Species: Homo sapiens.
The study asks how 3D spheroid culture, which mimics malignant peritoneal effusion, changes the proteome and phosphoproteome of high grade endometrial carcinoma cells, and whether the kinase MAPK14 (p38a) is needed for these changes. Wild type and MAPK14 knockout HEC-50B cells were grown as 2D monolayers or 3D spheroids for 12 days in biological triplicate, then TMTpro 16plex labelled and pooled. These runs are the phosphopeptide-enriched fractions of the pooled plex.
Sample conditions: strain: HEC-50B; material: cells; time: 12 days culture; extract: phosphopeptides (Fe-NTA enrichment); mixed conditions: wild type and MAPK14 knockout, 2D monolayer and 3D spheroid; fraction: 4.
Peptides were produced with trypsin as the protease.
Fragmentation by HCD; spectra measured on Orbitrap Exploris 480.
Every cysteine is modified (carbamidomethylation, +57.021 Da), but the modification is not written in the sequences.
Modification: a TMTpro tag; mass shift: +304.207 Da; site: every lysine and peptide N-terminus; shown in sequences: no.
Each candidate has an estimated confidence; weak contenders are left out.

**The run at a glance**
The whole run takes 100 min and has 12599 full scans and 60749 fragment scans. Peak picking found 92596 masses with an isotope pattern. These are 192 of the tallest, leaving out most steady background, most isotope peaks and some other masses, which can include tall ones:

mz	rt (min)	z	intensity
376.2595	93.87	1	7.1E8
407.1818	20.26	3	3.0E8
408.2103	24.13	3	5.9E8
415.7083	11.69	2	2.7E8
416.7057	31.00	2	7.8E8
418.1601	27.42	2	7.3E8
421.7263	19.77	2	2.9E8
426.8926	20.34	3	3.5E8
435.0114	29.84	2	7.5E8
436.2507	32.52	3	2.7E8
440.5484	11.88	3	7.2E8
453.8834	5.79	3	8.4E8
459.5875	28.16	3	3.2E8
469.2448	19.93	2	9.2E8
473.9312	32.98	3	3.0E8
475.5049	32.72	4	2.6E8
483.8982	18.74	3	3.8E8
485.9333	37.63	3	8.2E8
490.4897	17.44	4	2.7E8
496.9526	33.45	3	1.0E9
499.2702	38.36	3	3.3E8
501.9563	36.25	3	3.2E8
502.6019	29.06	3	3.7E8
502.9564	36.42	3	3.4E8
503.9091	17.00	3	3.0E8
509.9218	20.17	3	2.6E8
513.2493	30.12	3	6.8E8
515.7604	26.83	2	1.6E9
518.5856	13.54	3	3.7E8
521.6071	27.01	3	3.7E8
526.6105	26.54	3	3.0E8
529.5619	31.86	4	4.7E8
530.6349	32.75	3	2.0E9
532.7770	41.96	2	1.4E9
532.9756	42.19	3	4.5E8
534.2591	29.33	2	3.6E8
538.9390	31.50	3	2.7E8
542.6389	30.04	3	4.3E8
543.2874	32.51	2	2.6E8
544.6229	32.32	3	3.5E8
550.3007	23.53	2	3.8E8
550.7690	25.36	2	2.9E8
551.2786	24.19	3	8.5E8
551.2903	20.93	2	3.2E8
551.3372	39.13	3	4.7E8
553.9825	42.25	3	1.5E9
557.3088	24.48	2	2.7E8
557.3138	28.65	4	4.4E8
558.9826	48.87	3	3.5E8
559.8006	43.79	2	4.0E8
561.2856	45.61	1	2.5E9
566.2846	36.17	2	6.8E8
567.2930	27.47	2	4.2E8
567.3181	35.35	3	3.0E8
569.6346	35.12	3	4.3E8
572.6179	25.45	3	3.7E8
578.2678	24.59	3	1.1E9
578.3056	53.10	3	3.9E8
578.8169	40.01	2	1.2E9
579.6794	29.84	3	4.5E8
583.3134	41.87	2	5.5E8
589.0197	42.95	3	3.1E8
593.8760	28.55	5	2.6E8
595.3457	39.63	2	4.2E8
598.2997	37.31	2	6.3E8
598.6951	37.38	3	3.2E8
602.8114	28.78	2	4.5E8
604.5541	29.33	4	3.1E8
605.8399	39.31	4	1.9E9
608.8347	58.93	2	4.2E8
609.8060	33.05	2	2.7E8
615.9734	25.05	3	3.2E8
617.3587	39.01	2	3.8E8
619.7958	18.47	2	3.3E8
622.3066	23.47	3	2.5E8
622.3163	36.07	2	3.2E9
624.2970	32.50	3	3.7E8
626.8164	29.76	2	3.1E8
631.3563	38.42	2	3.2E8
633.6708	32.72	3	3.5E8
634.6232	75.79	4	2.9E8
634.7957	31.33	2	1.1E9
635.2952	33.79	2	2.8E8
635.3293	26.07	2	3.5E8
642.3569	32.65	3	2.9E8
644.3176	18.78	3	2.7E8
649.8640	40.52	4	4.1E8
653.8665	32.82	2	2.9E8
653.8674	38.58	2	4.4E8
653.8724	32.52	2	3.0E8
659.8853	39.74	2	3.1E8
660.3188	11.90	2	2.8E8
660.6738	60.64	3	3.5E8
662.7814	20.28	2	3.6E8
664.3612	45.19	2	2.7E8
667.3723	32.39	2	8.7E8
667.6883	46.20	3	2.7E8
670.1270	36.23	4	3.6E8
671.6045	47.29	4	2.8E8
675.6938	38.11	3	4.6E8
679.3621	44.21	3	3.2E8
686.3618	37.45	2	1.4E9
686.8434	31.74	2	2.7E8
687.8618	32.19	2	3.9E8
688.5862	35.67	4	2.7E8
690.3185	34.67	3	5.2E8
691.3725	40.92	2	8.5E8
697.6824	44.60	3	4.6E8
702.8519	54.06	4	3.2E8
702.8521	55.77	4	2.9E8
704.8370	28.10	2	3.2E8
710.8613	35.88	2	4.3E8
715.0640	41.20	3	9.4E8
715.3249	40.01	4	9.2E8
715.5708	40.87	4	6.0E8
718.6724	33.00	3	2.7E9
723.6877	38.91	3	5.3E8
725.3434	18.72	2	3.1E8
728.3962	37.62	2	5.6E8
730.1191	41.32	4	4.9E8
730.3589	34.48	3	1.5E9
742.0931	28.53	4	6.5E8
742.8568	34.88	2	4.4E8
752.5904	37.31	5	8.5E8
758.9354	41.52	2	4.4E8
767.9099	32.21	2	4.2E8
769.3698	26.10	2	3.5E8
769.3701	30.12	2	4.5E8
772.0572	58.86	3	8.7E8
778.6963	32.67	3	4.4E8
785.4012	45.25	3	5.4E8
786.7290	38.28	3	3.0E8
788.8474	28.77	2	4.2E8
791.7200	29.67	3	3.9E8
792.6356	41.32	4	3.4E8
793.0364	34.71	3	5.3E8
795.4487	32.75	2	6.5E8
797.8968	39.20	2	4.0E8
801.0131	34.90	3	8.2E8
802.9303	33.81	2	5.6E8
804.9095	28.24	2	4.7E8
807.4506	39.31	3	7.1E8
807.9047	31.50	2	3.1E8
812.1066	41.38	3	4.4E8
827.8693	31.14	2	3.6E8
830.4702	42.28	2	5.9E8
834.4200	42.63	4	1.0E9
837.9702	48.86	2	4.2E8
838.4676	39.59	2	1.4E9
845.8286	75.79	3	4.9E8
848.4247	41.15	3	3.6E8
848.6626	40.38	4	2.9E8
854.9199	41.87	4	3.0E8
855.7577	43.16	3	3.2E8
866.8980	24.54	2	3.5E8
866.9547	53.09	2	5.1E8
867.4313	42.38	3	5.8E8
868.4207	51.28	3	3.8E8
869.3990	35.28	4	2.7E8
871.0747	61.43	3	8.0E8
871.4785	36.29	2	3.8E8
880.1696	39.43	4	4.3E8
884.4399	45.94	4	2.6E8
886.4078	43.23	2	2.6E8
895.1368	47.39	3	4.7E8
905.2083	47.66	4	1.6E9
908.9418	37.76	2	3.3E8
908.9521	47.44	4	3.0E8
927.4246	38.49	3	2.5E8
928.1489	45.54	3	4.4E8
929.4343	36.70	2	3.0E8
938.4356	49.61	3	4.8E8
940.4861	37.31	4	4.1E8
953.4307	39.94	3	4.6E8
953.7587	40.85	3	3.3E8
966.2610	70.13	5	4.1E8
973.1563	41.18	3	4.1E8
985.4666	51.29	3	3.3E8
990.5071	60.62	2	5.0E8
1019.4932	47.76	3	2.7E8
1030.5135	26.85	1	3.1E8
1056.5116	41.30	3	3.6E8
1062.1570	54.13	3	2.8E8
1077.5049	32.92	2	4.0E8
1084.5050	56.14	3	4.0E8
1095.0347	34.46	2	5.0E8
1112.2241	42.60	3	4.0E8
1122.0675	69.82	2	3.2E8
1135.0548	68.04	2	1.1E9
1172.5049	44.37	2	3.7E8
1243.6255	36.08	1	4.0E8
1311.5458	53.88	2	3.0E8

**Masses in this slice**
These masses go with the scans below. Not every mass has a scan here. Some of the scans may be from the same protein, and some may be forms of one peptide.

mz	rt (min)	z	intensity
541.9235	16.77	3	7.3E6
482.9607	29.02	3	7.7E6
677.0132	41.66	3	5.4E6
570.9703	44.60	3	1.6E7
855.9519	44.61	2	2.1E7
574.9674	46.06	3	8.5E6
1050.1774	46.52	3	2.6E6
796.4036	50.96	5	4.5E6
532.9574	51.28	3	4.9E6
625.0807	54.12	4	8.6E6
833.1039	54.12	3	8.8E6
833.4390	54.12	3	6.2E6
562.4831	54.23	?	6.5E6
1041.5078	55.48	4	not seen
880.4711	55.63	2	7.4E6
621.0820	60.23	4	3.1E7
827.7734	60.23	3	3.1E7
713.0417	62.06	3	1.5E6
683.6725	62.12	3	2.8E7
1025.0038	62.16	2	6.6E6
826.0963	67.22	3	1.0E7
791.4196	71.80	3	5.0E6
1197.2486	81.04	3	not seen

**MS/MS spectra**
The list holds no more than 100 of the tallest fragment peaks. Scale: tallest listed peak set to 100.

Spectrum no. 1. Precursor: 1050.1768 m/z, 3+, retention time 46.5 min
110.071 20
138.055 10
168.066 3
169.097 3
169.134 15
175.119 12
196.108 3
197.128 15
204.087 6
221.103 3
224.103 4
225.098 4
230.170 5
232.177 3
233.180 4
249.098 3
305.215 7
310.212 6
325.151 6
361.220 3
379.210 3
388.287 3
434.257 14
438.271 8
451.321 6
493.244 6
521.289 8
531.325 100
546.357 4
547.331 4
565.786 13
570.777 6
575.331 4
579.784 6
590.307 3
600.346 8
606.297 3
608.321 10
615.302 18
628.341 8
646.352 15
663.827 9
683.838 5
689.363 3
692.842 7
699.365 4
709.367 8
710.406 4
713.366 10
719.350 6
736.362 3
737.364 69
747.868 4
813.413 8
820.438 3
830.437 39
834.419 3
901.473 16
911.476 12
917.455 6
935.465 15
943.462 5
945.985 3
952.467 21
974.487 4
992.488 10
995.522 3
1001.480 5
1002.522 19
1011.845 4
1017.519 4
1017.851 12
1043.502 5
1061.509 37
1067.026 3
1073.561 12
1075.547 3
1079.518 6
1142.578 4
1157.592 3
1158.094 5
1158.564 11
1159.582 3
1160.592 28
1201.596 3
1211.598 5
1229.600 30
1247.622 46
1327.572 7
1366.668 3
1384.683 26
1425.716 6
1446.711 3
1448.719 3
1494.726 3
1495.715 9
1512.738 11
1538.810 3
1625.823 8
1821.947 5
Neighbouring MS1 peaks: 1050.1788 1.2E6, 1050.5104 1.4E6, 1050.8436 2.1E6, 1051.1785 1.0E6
Labelled peaks: 175.119 y1 | 361.220 y3 | 531.325 y5 | 646.352 y6 | 830.437 y8 | 901.473 y9 | 1002.522 y10 | 1073.561 y11 | 1160.592 y12 | 434.257 b1 | 521.289 b2 | 608.321 b3 | 737.364 b4 | 834.419 b5 | 935.465 b6 | 992.488 b7 | 1079.518 b8 | 1821.947 b15 | 911.476 b15++ | 628.341 y6-H2O | 813.413 y8-NH3 | 1142.578 y12-H2O | 1366.668 y14-H3PO4 | 683.838 y14-H3PO4++ | 1494.726 y15-H3PO4 | 747.868 y15-H3PO4++ | 1157.592 y24-H3PO4++ | 590.307 b3-H2O | 719.350 b4-H2O | 917.455 b6-H2O | 1061.509 b8-H2O | 1158.564 b9-H2O | 1229.600 b10-H2O | 1425.716 b12-H2O | 1538.810 b13-H2O | 945.985 b16-H3PO4++ | 1075.547 b19-H3PO4++ | 1159.582 b21-H3PO4++ | 709.367 a4 | 1017.519 parent-H3PO4+++ | 169.097 int(PA) | 169.134 int(PV-CO) | 197.128 int(PV) | 310.212 int(PVI) | 379.210 int(IQH) | 438.271 int(PVIQ) | 575.331 int(PVIQH) | 110.071 immonium H | 305.215 tag ion | 1017.851 parent-H3PO4+++ isotope | 1158.094 y24-H3PO4++ isotope
Interpretation: ESSEPTGSPAPVIQHS(+79.97)SATAPSN(+0.98)GLSVR
P(correct): 0.90

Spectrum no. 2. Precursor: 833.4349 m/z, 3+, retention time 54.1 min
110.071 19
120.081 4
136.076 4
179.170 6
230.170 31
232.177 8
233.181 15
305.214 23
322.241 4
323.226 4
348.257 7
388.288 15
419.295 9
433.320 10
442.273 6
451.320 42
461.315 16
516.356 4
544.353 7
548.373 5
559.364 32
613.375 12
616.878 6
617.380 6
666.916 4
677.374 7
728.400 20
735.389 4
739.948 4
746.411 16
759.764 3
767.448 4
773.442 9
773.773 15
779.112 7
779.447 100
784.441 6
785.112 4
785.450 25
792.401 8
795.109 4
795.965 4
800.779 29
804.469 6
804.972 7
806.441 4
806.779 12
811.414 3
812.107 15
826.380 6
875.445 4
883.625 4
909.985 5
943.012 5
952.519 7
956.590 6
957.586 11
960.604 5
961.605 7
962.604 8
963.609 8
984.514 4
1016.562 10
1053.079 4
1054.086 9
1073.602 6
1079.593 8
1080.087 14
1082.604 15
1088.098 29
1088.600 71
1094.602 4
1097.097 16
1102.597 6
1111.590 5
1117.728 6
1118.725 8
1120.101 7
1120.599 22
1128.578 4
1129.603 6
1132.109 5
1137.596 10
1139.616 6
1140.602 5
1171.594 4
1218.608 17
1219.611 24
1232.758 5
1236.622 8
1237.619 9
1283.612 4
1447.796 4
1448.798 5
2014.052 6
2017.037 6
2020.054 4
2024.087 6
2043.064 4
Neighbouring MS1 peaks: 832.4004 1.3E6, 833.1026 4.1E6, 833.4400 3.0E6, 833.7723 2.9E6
Labelled peaks: 451.320 y1 | 883.625 y2 | 1117.728 y4 | 559.364 y4++ | 1232.758 y5 | 616.878 y5++ | 739.948 y7++ | 804.469 y8++ | 461.315 b1 | 795.965 y8-NH3++ | 544.353 b2-CH4SO | 677.374 b3-H3PO4 | 792.401 b4-H3PO4 | 826.380 b4-CH4SO | 433.320 a1 | 120.081 immonium F | 305.214 tag ion | 617.380 y5++ isotope | 804.972 y8++ isotope | 1118.725 y4 isotope
Interpretation: RM(+15.99)S(+79.97)DEFVDSFKK isolated at M+1
P(correct): 0.75

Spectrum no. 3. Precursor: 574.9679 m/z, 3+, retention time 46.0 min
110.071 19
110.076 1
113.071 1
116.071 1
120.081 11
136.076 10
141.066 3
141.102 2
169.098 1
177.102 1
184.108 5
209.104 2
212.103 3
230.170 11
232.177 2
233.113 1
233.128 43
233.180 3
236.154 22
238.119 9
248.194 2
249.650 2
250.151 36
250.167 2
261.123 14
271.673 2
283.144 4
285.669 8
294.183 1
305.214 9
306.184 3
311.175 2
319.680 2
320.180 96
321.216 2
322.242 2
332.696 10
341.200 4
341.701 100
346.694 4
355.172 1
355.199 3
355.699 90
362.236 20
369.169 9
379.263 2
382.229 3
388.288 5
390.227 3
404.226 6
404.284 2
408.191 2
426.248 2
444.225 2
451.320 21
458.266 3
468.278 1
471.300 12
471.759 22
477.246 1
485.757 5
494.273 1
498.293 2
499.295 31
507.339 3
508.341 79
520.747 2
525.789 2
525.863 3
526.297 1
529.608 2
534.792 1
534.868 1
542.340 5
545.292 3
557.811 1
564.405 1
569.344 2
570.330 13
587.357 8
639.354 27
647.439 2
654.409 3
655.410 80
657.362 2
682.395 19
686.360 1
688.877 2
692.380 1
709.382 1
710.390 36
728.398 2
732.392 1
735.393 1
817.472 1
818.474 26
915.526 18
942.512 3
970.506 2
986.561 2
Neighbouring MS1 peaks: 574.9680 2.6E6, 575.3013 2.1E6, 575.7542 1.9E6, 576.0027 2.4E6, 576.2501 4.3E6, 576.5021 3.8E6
Labelled peaks: 451.320 y1 | 508.341 y2 | 655.410 y3 | 818.474 y4 | 915.526 y5 | 458.266 y5++ | 986.561 y6 | 362.236 b1 | 499.295 b2 | 250.151 b2++ | 570.330 b3 | 285.669 b3++ | 369.169 b4++ | 639.354 b4-H3PO4 | 320.180 b4-H3PO4++ | 710.390 b5-H3PO4 | 355.699 b5-H3PO4++ | 404.226 b6-H3PO4++ | 970.506 b7-H3PO4 | 485.757 b7-H3PO4++ | 471.300 a2 | 542.340 a3 | 141.102 int(AP-CO) | 169.098 int(AP) | 209.104 int(HA) | 233.128 int(PY-CO) | 261.123 int(PY) | 408.191 int(PYF) | 110.071 immonium H | 120.081 immonium F | 136.076 immonium Y | 305.214 tag ion
Interpretation: GHAS(+79.97)APYFGK
P(correct): 0.99

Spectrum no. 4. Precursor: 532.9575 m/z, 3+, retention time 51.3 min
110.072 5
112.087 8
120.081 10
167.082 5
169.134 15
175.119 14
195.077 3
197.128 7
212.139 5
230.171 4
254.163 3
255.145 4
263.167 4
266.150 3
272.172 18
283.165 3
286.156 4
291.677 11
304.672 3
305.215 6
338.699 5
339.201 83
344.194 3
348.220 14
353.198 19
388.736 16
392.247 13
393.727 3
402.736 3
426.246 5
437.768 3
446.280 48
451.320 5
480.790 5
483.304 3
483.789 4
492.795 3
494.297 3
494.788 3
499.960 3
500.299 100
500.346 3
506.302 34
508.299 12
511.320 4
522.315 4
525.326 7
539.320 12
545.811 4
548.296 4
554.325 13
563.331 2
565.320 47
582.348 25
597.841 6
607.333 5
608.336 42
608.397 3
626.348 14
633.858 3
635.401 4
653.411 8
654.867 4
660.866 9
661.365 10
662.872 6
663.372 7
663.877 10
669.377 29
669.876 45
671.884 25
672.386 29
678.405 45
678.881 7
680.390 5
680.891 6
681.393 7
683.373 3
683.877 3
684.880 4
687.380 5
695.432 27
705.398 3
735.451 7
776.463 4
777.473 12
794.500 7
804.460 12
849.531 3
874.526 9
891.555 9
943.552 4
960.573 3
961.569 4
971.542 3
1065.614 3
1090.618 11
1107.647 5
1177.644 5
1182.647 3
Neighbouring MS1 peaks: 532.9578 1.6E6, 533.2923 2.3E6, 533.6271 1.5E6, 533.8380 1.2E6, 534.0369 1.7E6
Labelled peaks: 175.119 y1 | 272.172 y2 | 525.326 y4 | 263.167 y4++ | 582.348 y5 | 291.677 y5++ | 695.432 y6 | 348.220 y6++ | 794.500 y7 | 891.555 y8 | 446.280 y8++ | 392.247 b1 | 539.320 b2 | 254.163 y2-H2O | 255.145 y2-NH3 | 508.299 y4-NH3 | 565.320 y5-NH3 | 283.165 y5-NH3++ | 678.405 y6-NH3 | 777.473 y7-NH3 | 874.526 y8-NH3 | 437.768 y8-NH3++ | 960.573 y9-H3PO4 | 480.790 y9-H3PO4++ | 1107.647 y10-H3PO4 | 554.325 y10-H3PO4++ | 608.336 b3-H3PO4 | 804.460 b5-H3PO4 | 511.320 a2 | 500.299 parent-H3PO4+++ | 169.134 int(PV-CO) | 197.128 int(PV) | 112.087 immonium R-NH3 | 120.081 immonium F | 305.215 tag ion | 961.569 y9-H3PO4 isotope
Interpretation: SFS(+79.97)PVLGPRPR
P(correct): 0.99

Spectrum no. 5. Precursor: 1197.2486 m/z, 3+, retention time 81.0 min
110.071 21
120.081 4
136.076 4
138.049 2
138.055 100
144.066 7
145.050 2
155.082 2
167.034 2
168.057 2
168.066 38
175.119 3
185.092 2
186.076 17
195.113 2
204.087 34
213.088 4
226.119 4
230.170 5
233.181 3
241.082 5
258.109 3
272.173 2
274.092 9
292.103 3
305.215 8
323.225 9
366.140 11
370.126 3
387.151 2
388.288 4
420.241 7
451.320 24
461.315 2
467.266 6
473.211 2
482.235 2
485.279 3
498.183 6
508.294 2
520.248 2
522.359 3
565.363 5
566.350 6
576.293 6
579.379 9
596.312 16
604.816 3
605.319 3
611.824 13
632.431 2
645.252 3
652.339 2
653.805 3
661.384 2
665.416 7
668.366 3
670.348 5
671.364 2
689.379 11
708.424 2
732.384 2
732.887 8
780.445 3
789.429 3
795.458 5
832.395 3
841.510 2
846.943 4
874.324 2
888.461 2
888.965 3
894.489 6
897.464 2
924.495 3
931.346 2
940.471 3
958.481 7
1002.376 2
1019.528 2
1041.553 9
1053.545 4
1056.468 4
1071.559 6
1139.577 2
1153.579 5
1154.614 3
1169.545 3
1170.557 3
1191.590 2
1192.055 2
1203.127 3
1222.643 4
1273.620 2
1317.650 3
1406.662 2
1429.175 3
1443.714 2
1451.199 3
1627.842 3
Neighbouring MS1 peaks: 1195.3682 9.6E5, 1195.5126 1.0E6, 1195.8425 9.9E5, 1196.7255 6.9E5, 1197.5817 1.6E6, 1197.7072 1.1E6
Labelled peaks: 451.320 y1 | 566.350 y2 | 665.416 y3 | 780.445 y4 | 894.489 y5 | 1041.553 y6 | 420.241 b1 | 1056.468 b7 | 1169.545 b8 | 653.805 b9++ | 576.293 b3-H3PO4 | 689.379 b4-H3PO4 | 958.481 b7-H3PO4 | 1071.559 b8-H3PO4 | 604.816 b9-H3PO4++ | 1191.590 parent-NH3+++ | 110.071 immonium H | 120.081 immonium F | 305.215 tag ion | 605.319 b9-H3PO4++ isotope | 1170.557 b8 isotope
Interpretation: DSS(+79.97)LPGDLHVTSGPESPFNNIFNDVDK
P(correct): 0.60
Also possible: DS(+79.97)SLPGDLHVTSGPESPFNNIFNDVDK (confidence 0.30)
Too few site-determining ions to place the modification firmly.

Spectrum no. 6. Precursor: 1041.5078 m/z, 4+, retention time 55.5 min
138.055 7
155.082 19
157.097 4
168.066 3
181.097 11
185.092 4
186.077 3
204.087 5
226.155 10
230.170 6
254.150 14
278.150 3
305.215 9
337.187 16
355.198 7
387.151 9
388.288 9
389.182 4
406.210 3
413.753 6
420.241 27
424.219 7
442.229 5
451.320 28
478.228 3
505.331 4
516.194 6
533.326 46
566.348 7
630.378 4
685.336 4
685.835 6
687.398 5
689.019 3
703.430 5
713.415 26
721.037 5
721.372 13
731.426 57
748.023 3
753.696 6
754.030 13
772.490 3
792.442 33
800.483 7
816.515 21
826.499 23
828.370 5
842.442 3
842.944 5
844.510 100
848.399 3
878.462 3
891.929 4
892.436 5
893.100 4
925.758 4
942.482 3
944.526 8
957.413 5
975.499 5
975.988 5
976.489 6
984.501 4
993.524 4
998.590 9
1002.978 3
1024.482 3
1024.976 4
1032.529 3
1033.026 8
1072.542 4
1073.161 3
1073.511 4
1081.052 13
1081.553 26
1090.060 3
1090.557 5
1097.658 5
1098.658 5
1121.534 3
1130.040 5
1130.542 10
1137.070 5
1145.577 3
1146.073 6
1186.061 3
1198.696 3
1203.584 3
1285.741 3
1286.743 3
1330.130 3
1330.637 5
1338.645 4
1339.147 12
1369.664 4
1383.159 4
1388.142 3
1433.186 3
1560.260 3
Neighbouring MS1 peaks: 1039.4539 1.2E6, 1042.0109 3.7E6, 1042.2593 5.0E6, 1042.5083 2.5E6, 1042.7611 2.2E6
Labelled peaks: nothing assigned
Interpretation: not identified

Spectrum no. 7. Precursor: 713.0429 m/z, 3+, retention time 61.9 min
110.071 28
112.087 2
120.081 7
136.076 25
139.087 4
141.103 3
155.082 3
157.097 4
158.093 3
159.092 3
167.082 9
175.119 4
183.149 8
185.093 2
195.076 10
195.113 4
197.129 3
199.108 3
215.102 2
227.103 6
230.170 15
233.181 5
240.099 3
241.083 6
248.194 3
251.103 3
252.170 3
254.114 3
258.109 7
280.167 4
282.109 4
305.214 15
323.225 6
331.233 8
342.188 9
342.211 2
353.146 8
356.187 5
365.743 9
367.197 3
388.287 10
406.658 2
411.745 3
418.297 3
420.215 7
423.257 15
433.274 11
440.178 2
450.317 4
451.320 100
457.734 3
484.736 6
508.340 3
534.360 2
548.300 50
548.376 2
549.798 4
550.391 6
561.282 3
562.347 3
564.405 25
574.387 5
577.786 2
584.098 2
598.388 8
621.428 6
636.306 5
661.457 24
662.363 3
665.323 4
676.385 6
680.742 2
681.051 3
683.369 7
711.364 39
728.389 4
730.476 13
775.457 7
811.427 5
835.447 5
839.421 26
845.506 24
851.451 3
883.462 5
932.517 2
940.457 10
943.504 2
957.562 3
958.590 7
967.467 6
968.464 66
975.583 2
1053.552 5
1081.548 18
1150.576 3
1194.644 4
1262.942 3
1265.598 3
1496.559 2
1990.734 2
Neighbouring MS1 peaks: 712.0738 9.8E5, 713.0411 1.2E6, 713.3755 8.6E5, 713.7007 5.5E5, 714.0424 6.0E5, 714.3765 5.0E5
Labelled peaks: 451.320 y1 | 564.405 y2 | 661.457 y3 | 331.233 y3++ | 433.274 b1 | 548.300 b2 | 711.364 b3 | 839.421 b4 | 968.464 b5 | 1081.548 b6 | 730.476 y4-H3PO4 | 811.427 y4-NH3 | 365.743 y4-H3PO4++ | 845.506 y5-H3PO4 | 423.257 y5-H3PO4++ | 958.590 y6-H3PO4 | 683.369 a3 | 1053.552 a6 | 240.099 int(QE-H2O) | 258.109 int(QE) | 136.076 immonium Y | 305.214 tag ion
Interpretation: QDYQEILDS(+79.97)PIK
P(correct): 0.99

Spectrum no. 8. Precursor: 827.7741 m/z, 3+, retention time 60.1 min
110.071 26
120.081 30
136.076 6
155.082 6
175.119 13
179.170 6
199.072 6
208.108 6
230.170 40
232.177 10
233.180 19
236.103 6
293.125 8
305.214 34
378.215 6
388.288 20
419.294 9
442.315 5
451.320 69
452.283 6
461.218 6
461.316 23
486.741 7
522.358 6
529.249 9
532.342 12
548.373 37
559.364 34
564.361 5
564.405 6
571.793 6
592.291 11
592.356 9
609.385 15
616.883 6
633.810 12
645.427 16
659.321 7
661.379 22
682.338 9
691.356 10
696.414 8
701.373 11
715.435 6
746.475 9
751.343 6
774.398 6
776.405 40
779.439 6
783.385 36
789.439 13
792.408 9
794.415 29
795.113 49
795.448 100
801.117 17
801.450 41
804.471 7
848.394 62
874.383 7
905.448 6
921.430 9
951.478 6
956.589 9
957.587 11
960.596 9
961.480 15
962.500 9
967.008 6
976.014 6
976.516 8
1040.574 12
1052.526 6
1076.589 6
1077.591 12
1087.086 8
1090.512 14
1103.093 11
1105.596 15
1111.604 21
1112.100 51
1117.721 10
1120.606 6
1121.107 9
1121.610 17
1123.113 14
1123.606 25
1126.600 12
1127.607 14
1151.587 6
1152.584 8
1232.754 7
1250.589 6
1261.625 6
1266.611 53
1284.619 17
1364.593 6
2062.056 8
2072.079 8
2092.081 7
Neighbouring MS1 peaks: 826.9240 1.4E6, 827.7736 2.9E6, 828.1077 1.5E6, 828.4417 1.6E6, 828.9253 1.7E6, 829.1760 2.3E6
Labelled peaks: 451.320 y1 | 442.315 y2++ | 1117.721 y4 | 559.364 y4++ | 1232.754 y5 | 616.883 y5++ | 804.471 y8++ | 461.316 b1 | 592.356 b2 | 874.383 b4 | 1364.593 b8 | 661.379 b3-H3PO4 | 776.405 b4-H3PO4 | 905.448 b5-H3PO4 | 1052.526 b6-H3PO4 | 1151.587 b7-H3PO4 | 1266.611 b8-H3PO4 | 633.810 b8-H3PO4++ | 967.008 b11-H3PO4++ | 564.361 a2 | 795.113 parent-H3PO4+++ | 120.081 immonium F | 305.214 tag ion | 795.448 parent-H3PO4+++ isotope | 1152.584 b7-H3PO4 isotope
Interpretation: RMS(+79.97)DEFVDSFKK
P(correct): 0.99

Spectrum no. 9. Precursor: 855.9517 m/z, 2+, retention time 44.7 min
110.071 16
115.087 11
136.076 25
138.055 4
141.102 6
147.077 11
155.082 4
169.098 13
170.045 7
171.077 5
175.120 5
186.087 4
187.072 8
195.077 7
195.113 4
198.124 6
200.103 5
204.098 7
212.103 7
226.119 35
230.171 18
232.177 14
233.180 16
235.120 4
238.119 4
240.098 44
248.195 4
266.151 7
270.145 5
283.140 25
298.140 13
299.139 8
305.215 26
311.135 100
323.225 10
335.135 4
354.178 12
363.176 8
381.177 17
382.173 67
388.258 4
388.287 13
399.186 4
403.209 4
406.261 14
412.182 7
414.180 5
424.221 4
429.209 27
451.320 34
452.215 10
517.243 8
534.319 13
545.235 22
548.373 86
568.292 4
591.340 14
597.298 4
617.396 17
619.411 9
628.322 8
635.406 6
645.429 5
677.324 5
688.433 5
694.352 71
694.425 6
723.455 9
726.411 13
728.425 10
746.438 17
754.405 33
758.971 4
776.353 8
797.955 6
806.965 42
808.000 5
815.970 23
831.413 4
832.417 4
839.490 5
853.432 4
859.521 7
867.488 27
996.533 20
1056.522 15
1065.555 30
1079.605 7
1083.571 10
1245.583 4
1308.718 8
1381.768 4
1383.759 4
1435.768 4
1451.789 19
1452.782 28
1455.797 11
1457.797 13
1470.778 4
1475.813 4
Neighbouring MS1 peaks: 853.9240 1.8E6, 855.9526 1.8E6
Labelled peaks: 451.320 y1 | 548.373 y2 | 406.261 b1 | 534.319 b2 | 591.340 b3 | 754.405 b4 | 867.488 b5 | 996.533 b6 | 617.396 y3-H3PO4 | 746.438 y4-H3PO4 | 859.521 y5-H3PO4 | 1079.605 y7-H3PO4 | 1065.555 b7-H3PO4 | 726.411 a4 | 839.490 a5 | 806.965 parent-H3PO4++ | 136.076 immonium Y | 305.215 tag ion
Interpretation: TQGYLES(+79.97)PK
P(correct): 0.99

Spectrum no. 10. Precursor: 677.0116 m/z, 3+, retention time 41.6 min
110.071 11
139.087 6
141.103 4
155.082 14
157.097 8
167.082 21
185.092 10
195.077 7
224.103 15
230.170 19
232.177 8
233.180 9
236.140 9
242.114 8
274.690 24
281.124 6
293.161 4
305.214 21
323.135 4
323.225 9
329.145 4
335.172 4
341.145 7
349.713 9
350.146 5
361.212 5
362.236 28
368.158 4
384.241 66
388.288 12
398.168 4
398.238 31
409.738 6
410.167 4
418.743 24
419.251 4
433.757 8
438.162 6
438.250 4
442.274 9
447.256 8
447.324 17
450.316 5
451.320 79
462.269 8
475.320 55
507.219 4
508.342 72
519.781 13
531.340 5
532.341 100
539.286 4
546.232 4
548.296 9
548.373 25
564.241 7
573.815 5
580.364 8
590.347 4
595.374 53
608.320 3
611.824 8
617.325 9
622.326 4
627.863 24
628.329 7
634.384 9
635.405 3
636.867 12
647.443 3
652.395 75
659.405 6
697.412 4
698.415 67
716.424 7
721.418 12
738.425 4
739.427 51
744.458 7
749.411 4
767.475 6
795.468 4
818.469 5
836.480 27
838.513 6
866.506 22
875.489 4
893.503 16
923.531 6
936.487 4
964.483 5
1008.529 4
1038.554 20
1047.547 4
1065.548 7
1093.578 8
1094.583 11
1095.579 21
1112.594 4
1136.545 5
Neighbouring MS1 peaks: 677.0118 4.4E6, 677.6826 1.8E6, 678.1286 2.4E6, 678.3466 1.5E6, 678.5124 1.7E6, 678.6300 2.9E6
Labelled peaks: 451.320 y1 | 508.342 y2 | 595.374 y3 | 652.395 y4 | 739.427 y5 | 836.480 y6 | 418.743 y6++ | 893.503 y7 | 447.256 y7++ | 1008.529 y8 | 1065.548 y9 | 617.325 y11++ | 362.236 b1 | 475.320 b2 | 532.341 b3 | 964.483 b7 | 634.384 y4-H2O | 721.418 y5-H2O | 361.212 y5-H2O++ | 818.469 y6-H2O | 409.738 y6-H2O++ | 875.489 y7-H2O | 438.250 y7-H2O++ | 1047.547 y9-H2O | 608.320 y11-H2O++ | 698.415 b5-H3PO4 | 795.468 b6-H3PO4 | 866.506 b7-H3PO4 | 923.531 b8-H3PO4 | 1038.554 b9-H3PO4 | 1095.579 b10-H3PO4 | 447.324 a2 | 936.487 a7 | 155.082 int(GP) | 157.097 int(PS-CO) | 167.082 int(PS-H2O) | 185.092 int(PS) | 224.103 int(GPS-H2O) | 242.114 int(GPS) | 329.145 int(PSGS) | 341.145 int(PAGD) | 398.168 int(PAGDG) | 305.214 tag ion
Interpretation: GLGPS(+79.97)PAGDGPSGSGK
P(correct): 0.99

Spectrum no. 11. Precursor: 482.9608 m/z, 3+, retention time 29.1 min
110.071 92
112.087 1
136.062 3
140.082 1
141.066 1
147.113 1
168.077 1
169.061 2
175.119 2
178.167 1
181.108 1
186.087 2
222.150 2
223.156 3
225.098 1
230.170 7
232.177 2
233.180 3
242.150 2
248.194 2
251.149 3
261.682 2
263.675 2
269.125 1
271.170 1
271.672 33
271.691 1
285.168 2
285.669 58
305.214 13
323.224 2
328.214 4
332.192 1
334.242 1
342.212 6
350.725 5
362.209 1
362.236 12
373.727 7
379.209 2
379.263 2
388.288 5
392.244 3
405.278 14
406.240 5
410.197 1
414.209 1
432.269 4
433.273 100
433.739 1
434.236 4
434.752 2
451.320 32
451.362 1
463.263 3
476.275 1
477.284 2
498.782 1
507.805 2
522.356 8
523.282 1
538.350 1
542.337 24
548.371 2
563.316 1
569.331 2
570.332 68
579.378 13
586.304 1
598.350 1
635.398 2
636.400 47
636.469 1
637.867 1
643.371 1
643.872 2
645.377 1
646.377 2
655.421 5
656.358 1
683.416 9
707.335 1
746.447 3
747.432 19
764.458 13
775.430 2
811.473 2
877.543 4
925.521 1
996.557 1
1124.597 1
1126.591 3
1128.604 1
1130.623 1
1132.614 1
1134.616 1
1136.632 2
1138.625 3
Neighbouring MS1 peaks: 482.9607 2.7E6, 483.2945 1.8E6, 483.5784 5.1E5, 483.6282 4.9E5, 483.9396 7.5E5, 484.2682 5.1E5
Labelled peaks: nothing assigned
Interpretation: none found

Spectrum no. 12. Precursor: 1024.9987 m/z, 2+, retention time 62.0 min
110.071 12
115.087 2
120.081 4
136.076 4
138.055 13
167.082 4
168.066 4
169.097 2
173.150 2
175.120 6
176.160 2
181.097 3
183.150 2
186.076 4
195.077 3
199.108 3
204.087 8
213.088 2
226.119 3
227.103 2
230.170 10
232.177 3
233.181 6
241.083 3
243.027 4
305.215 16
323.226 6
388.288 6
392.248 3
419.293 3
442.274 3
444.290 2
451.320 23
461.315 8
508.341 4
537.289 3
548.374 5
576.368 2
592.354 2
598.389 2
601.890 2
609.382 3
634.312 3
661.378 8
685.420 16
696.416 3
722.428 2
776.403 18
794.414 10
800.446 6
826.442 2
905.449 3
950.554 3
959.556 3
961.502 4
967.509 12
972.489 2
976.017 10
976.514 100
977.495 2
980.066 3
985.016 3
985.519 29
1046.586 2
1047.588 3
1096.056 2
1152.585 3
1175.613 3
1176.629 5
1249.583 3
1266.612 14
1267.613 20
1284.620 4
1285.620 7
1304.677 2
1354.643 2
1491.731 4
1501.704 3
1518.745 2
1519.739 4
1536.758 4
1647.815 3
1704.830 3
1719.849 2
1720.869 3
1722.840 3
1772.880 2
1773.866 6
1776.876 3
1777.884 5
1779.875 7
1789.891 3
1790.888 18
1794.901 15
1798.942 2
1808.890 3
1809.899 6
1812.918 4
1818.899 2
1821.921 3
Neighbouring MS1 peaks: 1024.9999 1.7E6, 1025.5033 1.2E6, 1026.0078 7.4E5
Compared with scan 8, this peptide measures about 432.32 Da lighter. The peaks in common include that scan's b1, b2 and y1. Moved by the same mass: that scan's y4 to 685.420 (y3 here), y5 to 800.446 (y4 here).
Labelled peaks: 451.320 y1 | 598.389 y2 | 685.420 y3 | 800.446 y4 | 1046.586 y6 | 1175.613 y7 | 461.315 b1 | 592.354 b2 | 661.378 b3-H3PO4 | 776.403 b4-H3PO4 | 905.449 b5-H3PO4 | 1266.612 b8-H3PO4 | 976.017 parent-H3PO4++ | 120.081 immonium F | 305.215 tag ion | 1047.588 y6 isotope | 1267.613 b8-H3PO4 isotope
Interpretation: RMS(+79.97)DEFVDSFK
P(correct): 0.90

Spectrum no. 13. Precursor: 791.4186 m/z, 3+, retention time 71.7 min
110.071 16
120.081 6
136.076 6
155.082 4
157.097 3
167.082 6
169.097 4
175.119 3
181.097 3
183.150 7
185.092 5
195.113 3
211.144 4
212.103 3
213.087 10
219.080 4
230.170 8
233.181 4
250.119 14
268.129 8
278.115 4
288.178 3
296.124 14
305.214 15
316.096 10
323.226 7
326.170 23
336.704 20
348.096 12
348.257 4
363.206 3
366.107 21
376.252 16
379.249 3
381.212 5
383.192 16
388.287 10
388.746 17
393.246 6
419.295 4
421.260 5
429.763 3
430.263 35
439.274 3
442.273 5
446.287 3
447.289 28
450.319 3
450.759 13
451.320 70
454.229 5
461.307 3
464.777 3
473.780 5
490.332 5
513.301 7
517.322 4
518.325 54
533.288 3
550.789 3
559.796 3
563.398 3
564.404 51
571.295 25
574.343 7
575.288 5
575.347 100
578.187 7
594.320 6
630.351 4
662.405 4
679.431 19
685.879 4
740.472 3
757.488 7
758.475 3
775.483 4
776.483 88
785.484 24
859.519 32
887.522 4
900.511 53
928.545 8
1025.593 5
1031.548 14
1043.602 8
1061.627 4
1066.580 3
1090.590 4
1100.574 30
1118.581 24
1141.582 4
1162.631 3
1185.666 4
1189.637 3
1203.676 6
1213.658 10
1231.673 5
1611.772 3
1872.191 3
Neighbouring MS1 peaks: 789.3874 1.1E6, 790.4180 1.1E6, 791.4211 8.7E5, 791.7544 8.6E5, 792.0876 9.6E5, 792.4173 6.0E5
Labelled peaks: 451.320 y1 | 564.404 y2 | 679.431 y3 | 776.483 y4 | 388.746 y4++ | 1141.582 y7 | 571.295 y7++ | 376.252 b1 | 447.289 b2 | 518.325 b3 | 575.347 b4 | 785.484 b6 | 900.511 b7 | 1031.548 b8 | 1118.581 b9 | 1231.673 b10 | 662.405 y3-NH3 | 758.475 y4-H2O | 859.519 y5-H3PO4 | 430.263 y5-H3PO4++ | 473.780 y6-H3PO4++ | 1043.602 y7-H3PO4 | 1100.574 b9-H2O | 1213.658 b10-H2O | 348.257 a1 | 419.295 a2 | 490.332 a3 | 757.488 a6 | 1090.590 a9 | 1203.676 a10 | 155.082 int(GP) | 157.097 int(PS-CO) | 167.082 int(PS-H2O) | 183.150 int(PL-CO) | 185.092 int(PS) | 211.144 int(PL) | 213.087 int(PD) | 219.080 int(MS) | 326.170 int(PLD) | 348.096 int(PST(+79.97)-H2O) | 366.107 int(PST(+79.97)) | 383.192 int(GPLD) | 578.187 int(PST(+79.97)PD) | 305.214 tag ion
Interpretation: AAAGPLDMSLPST(+79.97)PDIK
P(correct): 0.98

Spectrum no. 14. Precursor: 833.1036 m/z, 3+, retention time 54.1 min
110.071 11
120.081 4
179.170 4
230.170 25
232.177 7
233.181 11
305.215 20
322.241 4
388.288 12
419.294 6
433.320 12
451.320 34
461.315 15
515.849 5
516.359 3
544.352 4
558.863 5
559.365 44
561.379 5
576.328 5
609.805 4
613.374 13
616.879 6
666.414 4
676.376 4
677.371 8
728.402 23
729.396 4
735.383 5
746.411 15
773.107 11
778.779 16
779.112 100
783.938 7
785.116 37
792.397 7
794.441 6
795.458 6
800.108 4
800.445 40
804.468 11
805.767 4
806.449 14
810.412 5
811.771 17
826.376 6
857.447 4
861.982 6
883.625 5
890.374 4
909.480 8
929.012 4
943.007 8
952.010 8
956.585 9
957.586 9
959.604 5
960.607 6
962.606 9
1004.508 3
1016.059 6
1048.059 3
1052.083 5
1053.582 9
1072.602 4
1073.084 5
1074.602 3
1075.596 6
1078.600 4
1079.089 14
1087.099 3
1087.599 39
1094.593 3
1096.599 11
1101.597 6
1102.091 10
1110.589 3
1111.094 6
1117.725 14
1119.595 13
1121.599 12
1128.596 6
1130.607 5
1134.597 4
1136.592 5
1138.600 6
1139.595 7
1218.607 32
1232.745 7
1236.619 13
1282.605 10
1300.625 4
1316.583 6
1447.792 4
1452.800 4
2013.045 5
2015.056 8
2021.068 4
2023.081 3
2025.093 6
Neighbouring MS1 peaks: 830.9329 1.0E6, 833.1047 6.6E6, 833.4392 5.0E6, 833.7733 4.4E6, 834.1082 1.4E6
Compared with scan 8, this peptide measures about 15.99 Da heavier. The peaks in common include that scan's b1, y1, y4, y4++, y5, y5++ and y8++. Moved by the same mass: scan 8's b4 to 890.374.
Labelled peaks: 451.320 y1 | 883.625 y2 | 515.849 y3++ | 1117.725 y4 | 559.365 y4++ | 1232.745 y5 | 616.879 y5++ | 666.414 y6++ | 804.468 y8++ | 861.982 y9++ | 461.315 b1 | 890.374 b4 | 795.458 y8-H2O++ | 544.352 b2-CH4SO | 677.371 b3-H3PO4 | 792.397 b4-H3PO4 | 826.376 b4-CH4SO | 1282.605 b8-H3PO4 | 1316.583 b8-CH4SO | 433.320 a1 | 800.445 parent-H3PO4+++ | 811.771 parent-CH4SO+++ | 120.081 immonium F | 305.215 tag ion
Interpretation: RM(+15.99)S(+79.97)DEFVDSFKK
P(correct): 0.99

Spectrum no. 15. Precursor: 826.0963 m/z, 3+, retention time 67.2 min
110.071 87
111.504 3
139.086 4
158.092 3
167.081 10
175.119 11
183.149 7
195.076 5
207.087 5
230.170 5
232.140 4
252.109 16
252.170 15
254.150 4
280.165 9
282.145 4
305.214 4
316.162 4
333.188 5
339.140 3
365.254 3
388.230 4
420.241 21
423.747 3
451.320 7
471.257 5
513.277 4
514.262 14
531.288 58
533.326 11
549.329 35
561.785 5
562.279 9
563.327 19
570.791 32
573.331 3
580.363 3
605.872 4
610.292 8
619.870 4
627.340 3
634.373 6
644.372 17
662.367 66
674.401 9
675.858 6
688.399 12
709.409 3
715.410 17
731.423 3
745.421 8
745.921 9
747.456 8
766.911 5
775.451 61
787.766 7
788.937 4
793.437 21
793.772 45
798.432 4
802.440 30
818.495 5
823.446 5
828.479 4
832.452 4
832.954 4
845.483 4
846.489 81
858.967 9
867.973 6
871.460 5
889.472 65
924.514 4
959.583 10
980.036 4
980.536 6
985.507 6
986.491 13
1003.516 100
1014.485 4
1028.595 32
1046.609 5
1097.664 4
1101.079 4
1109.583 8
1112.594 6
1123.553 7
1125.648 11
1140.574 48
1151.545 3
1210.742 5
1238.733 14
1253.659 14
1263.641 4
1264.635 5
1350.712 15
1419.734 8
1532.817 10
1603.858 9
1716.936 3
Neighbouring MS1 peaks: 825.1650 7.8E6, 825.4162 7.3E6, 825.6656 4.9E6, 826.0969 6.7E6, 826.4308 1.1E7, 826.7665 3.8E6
Labelled peaks: 175.119 y1 | 232.140 y2 | 333.188 y3 | 531.288 y5 | 644.372 y6 | 715.410 y7 | 802.440 y8 | 889.472 y9 | 1003.516 y10 | 1140.574 y11 | 570.791 y11++ | 1253.659 y12 | 1350.712 y13 | 675.858 y13++ | 420.241 b1 | 533.326 b2 | 662.367 b3 | 775.451 b4 | 846.489 b5 | 158.092 y1-NH3 | 316.162 y3-NH3 | 513.277 y5-H2O | 514.262 y5-NH3 | 871.460 y9-H2O | 985.507 y10-H2O | 986.491 y10-NH3 | 1123.553 y11-NH3 | 561.785 y11-H2O++ | 562.279 y11-NH3++ | 1419.734 y14-H3PO4 | 1532.817 y15-H3PO4 | 766.911 y15-H3PO4++ | 1603.858 y16-H3PO4 | 1716.936 y17-H3PO4 | 858.967 y17-H3PO4++ | 980.036 y19-H3PO4++ | 828.479 b5-H2O | 1028.595 b7-H3PO4 | 1125.648 b8-H3PO4 | 1238.733 b9-H3PO4 | 688.399 b10-H3PO4++ | 745.421 b11-H3PO4++ | 788.937 b12-H3PO4++ | 832.452 b13-H3PO4++ | 867.973 b14-H3PO4++ | 924.514 b15-H3PO4++ | 634.373 a3 | 747.456 a4 | 818.495 a5 | 793.437 parent-H3PO4+++ | 252.109 int(HN) | 339.140 int(HNS) | 110.071 immonium H | 305.214 tag ion | 745.921 b11-H3PO4++ isotope | 793.772 parent-H3PO4+++ isotope | 832.954 b13-H3PO4++ isotope | 980.536 y19-H3PO4++ isotope
Interpretation: DLELALS(+79.97)PIHNSSALPTTGR
P(correct): 0.99

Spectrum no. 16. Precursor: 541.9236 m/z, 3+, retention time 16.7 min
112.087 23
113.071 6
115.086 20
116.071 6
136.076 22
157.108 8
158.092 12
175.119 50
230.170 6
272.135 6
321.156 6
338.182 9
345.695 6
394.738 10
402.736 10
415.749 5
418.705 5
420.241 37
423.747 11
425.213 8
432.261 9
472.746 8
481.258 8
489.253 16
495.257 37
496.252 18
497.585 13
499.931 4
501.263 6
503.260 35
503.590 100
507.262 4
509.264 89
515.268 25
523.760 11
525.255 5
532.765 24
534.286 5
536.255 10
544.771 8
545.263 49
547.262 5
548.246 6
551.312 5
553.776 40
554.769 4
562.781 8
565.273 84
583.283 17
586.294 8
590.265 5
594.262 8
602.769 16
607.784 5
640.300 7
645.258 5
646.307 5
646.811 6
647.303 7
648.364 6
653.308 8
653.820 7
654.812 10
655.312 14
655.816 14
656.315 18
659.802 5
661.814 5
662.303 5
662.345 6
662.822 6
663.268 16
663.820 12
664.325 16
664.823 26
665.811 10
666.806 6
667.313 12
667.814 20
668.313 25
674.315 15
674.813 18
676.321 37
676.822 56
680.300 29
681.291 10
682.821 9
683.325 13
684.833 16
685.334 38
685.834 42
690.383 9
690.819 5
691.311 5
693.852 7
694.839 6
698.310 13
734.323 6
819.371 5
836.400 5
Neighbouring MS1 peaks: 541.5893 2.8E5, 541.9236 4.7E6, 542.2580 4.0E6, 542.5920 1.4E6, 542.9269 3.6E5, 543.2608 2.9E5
Labelled peaks: 175.119 y1 | 338.182 y2 | 425.213 y3 | 496.252 y4 | 602.769 y10++ | 420.241 b1 | 534.286 b3 | 690.383 b4 | 345.695 b4++ | 423.747 b5++ | 481.258 b6++ | 157.108 y1-H2O | 158.092 y1-NH3 | 321.156 y2-NH3 | 565.273 y5-H3PO4 | 680.300 y6-H3PO4 | 836.400 y7-H3PO4 | 418.705 y7-H3PO4++ | 553.776 y10-H3PO4++ | 472.746 b6-NH3++ | 509.264 parent-H3PO4+++ | 536.255 parent-NH3+++ | 112.087 immonium R-NH3 | 136.076 immonium Y
Interpretation: DGGRRDS(+79.97)ASYR
P(correct): 0.95

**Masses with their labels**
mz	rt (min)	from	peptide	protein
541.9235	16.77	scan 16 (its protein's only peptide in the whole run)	DGGRRDS(+79.97)ASYR	DDX17 (rests on one peptide)
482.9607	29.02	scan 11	unassigned	-
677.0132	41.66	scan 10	GLGPS(+79.97)PAGDGPSGSGK	BAD
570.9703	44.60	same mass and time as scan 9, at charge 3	TQGYLES(+79.97)PK	ATF7
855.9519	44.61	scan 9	TQGYLES(+79.97)PK	ATF7
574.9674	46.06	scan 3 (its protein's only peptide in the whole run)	GHAS(+79.97)APYFGK	NDUFAF2 (rests on one peptide)
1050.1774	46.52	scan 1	ESSEPTGSPAPVIQHS(+79.97)SATAPSN(+0.98)GLSVR	ATF7
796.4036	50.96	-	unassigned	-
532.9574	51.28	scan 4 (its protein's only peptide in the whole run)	SFS(+79.97)PVLGPRPR	ZDHHC8 (rests on one peptide)
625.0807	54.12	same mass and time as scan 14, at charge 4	RM(+15.99)S(+79.97)DEFVDSFKK	BAD
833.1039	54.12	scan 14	RM(+15.99)S(+79.97)DEFVDSFKK	BAD
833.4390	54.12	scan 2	RM(+15.99)S(+79.97)DEFVDSFKK isolated at M+1 (uncertain)	BAD, if the peptide is right
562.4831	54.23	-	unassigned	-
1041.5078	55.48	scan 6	unassigned	-
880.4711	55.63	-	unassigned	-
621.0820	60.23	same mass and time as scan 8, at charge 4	RMS(+79.97)DEFVDSFKK	BAD
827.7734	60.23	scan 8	RMS(+79.97)DEFVDSFKK	BAD
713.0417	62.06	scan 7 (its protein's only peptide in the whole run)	QDYQEILDS(+79.97)PIK	SLC35G2 (rests on one peptide)
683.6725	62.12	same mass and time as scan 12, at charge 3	RMS(+79.97)DEFVDSFK	BAD
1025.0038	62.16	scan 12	RMS(+79.97)DEFVDSFK	BAD
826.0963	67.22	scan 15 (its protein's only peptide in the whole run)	DLELALS(+79.97)PIHNSSALPTTGR	MASTL (rests on one peptide)
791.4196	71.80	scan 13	AAAGPLDMSLPST(+79.97)PDIK	ATF7
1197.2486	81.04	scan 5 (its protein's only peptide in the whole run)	DSS(+79.97)LPGDLHVTSGPESPFNNIFNDVDK (site uncertain)	LMTK2 (rests on one peptide)

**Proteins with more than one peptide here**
- Scans 1, 9 and 13: 3 peptides of Cyclic AMP-dependent transcription factor ATF-7 (ATF7, P17544). These scans cover residues 89-105 and 407-443 of its 483 residues.
- Scans 8, 10, 12 and 14: 3 peptides of Bcl2-associated agonist of cell death (BAD, Q92934). These scans cover residues 21-36 and 116-127 of its 168 residues. Scan 2 may belong here too.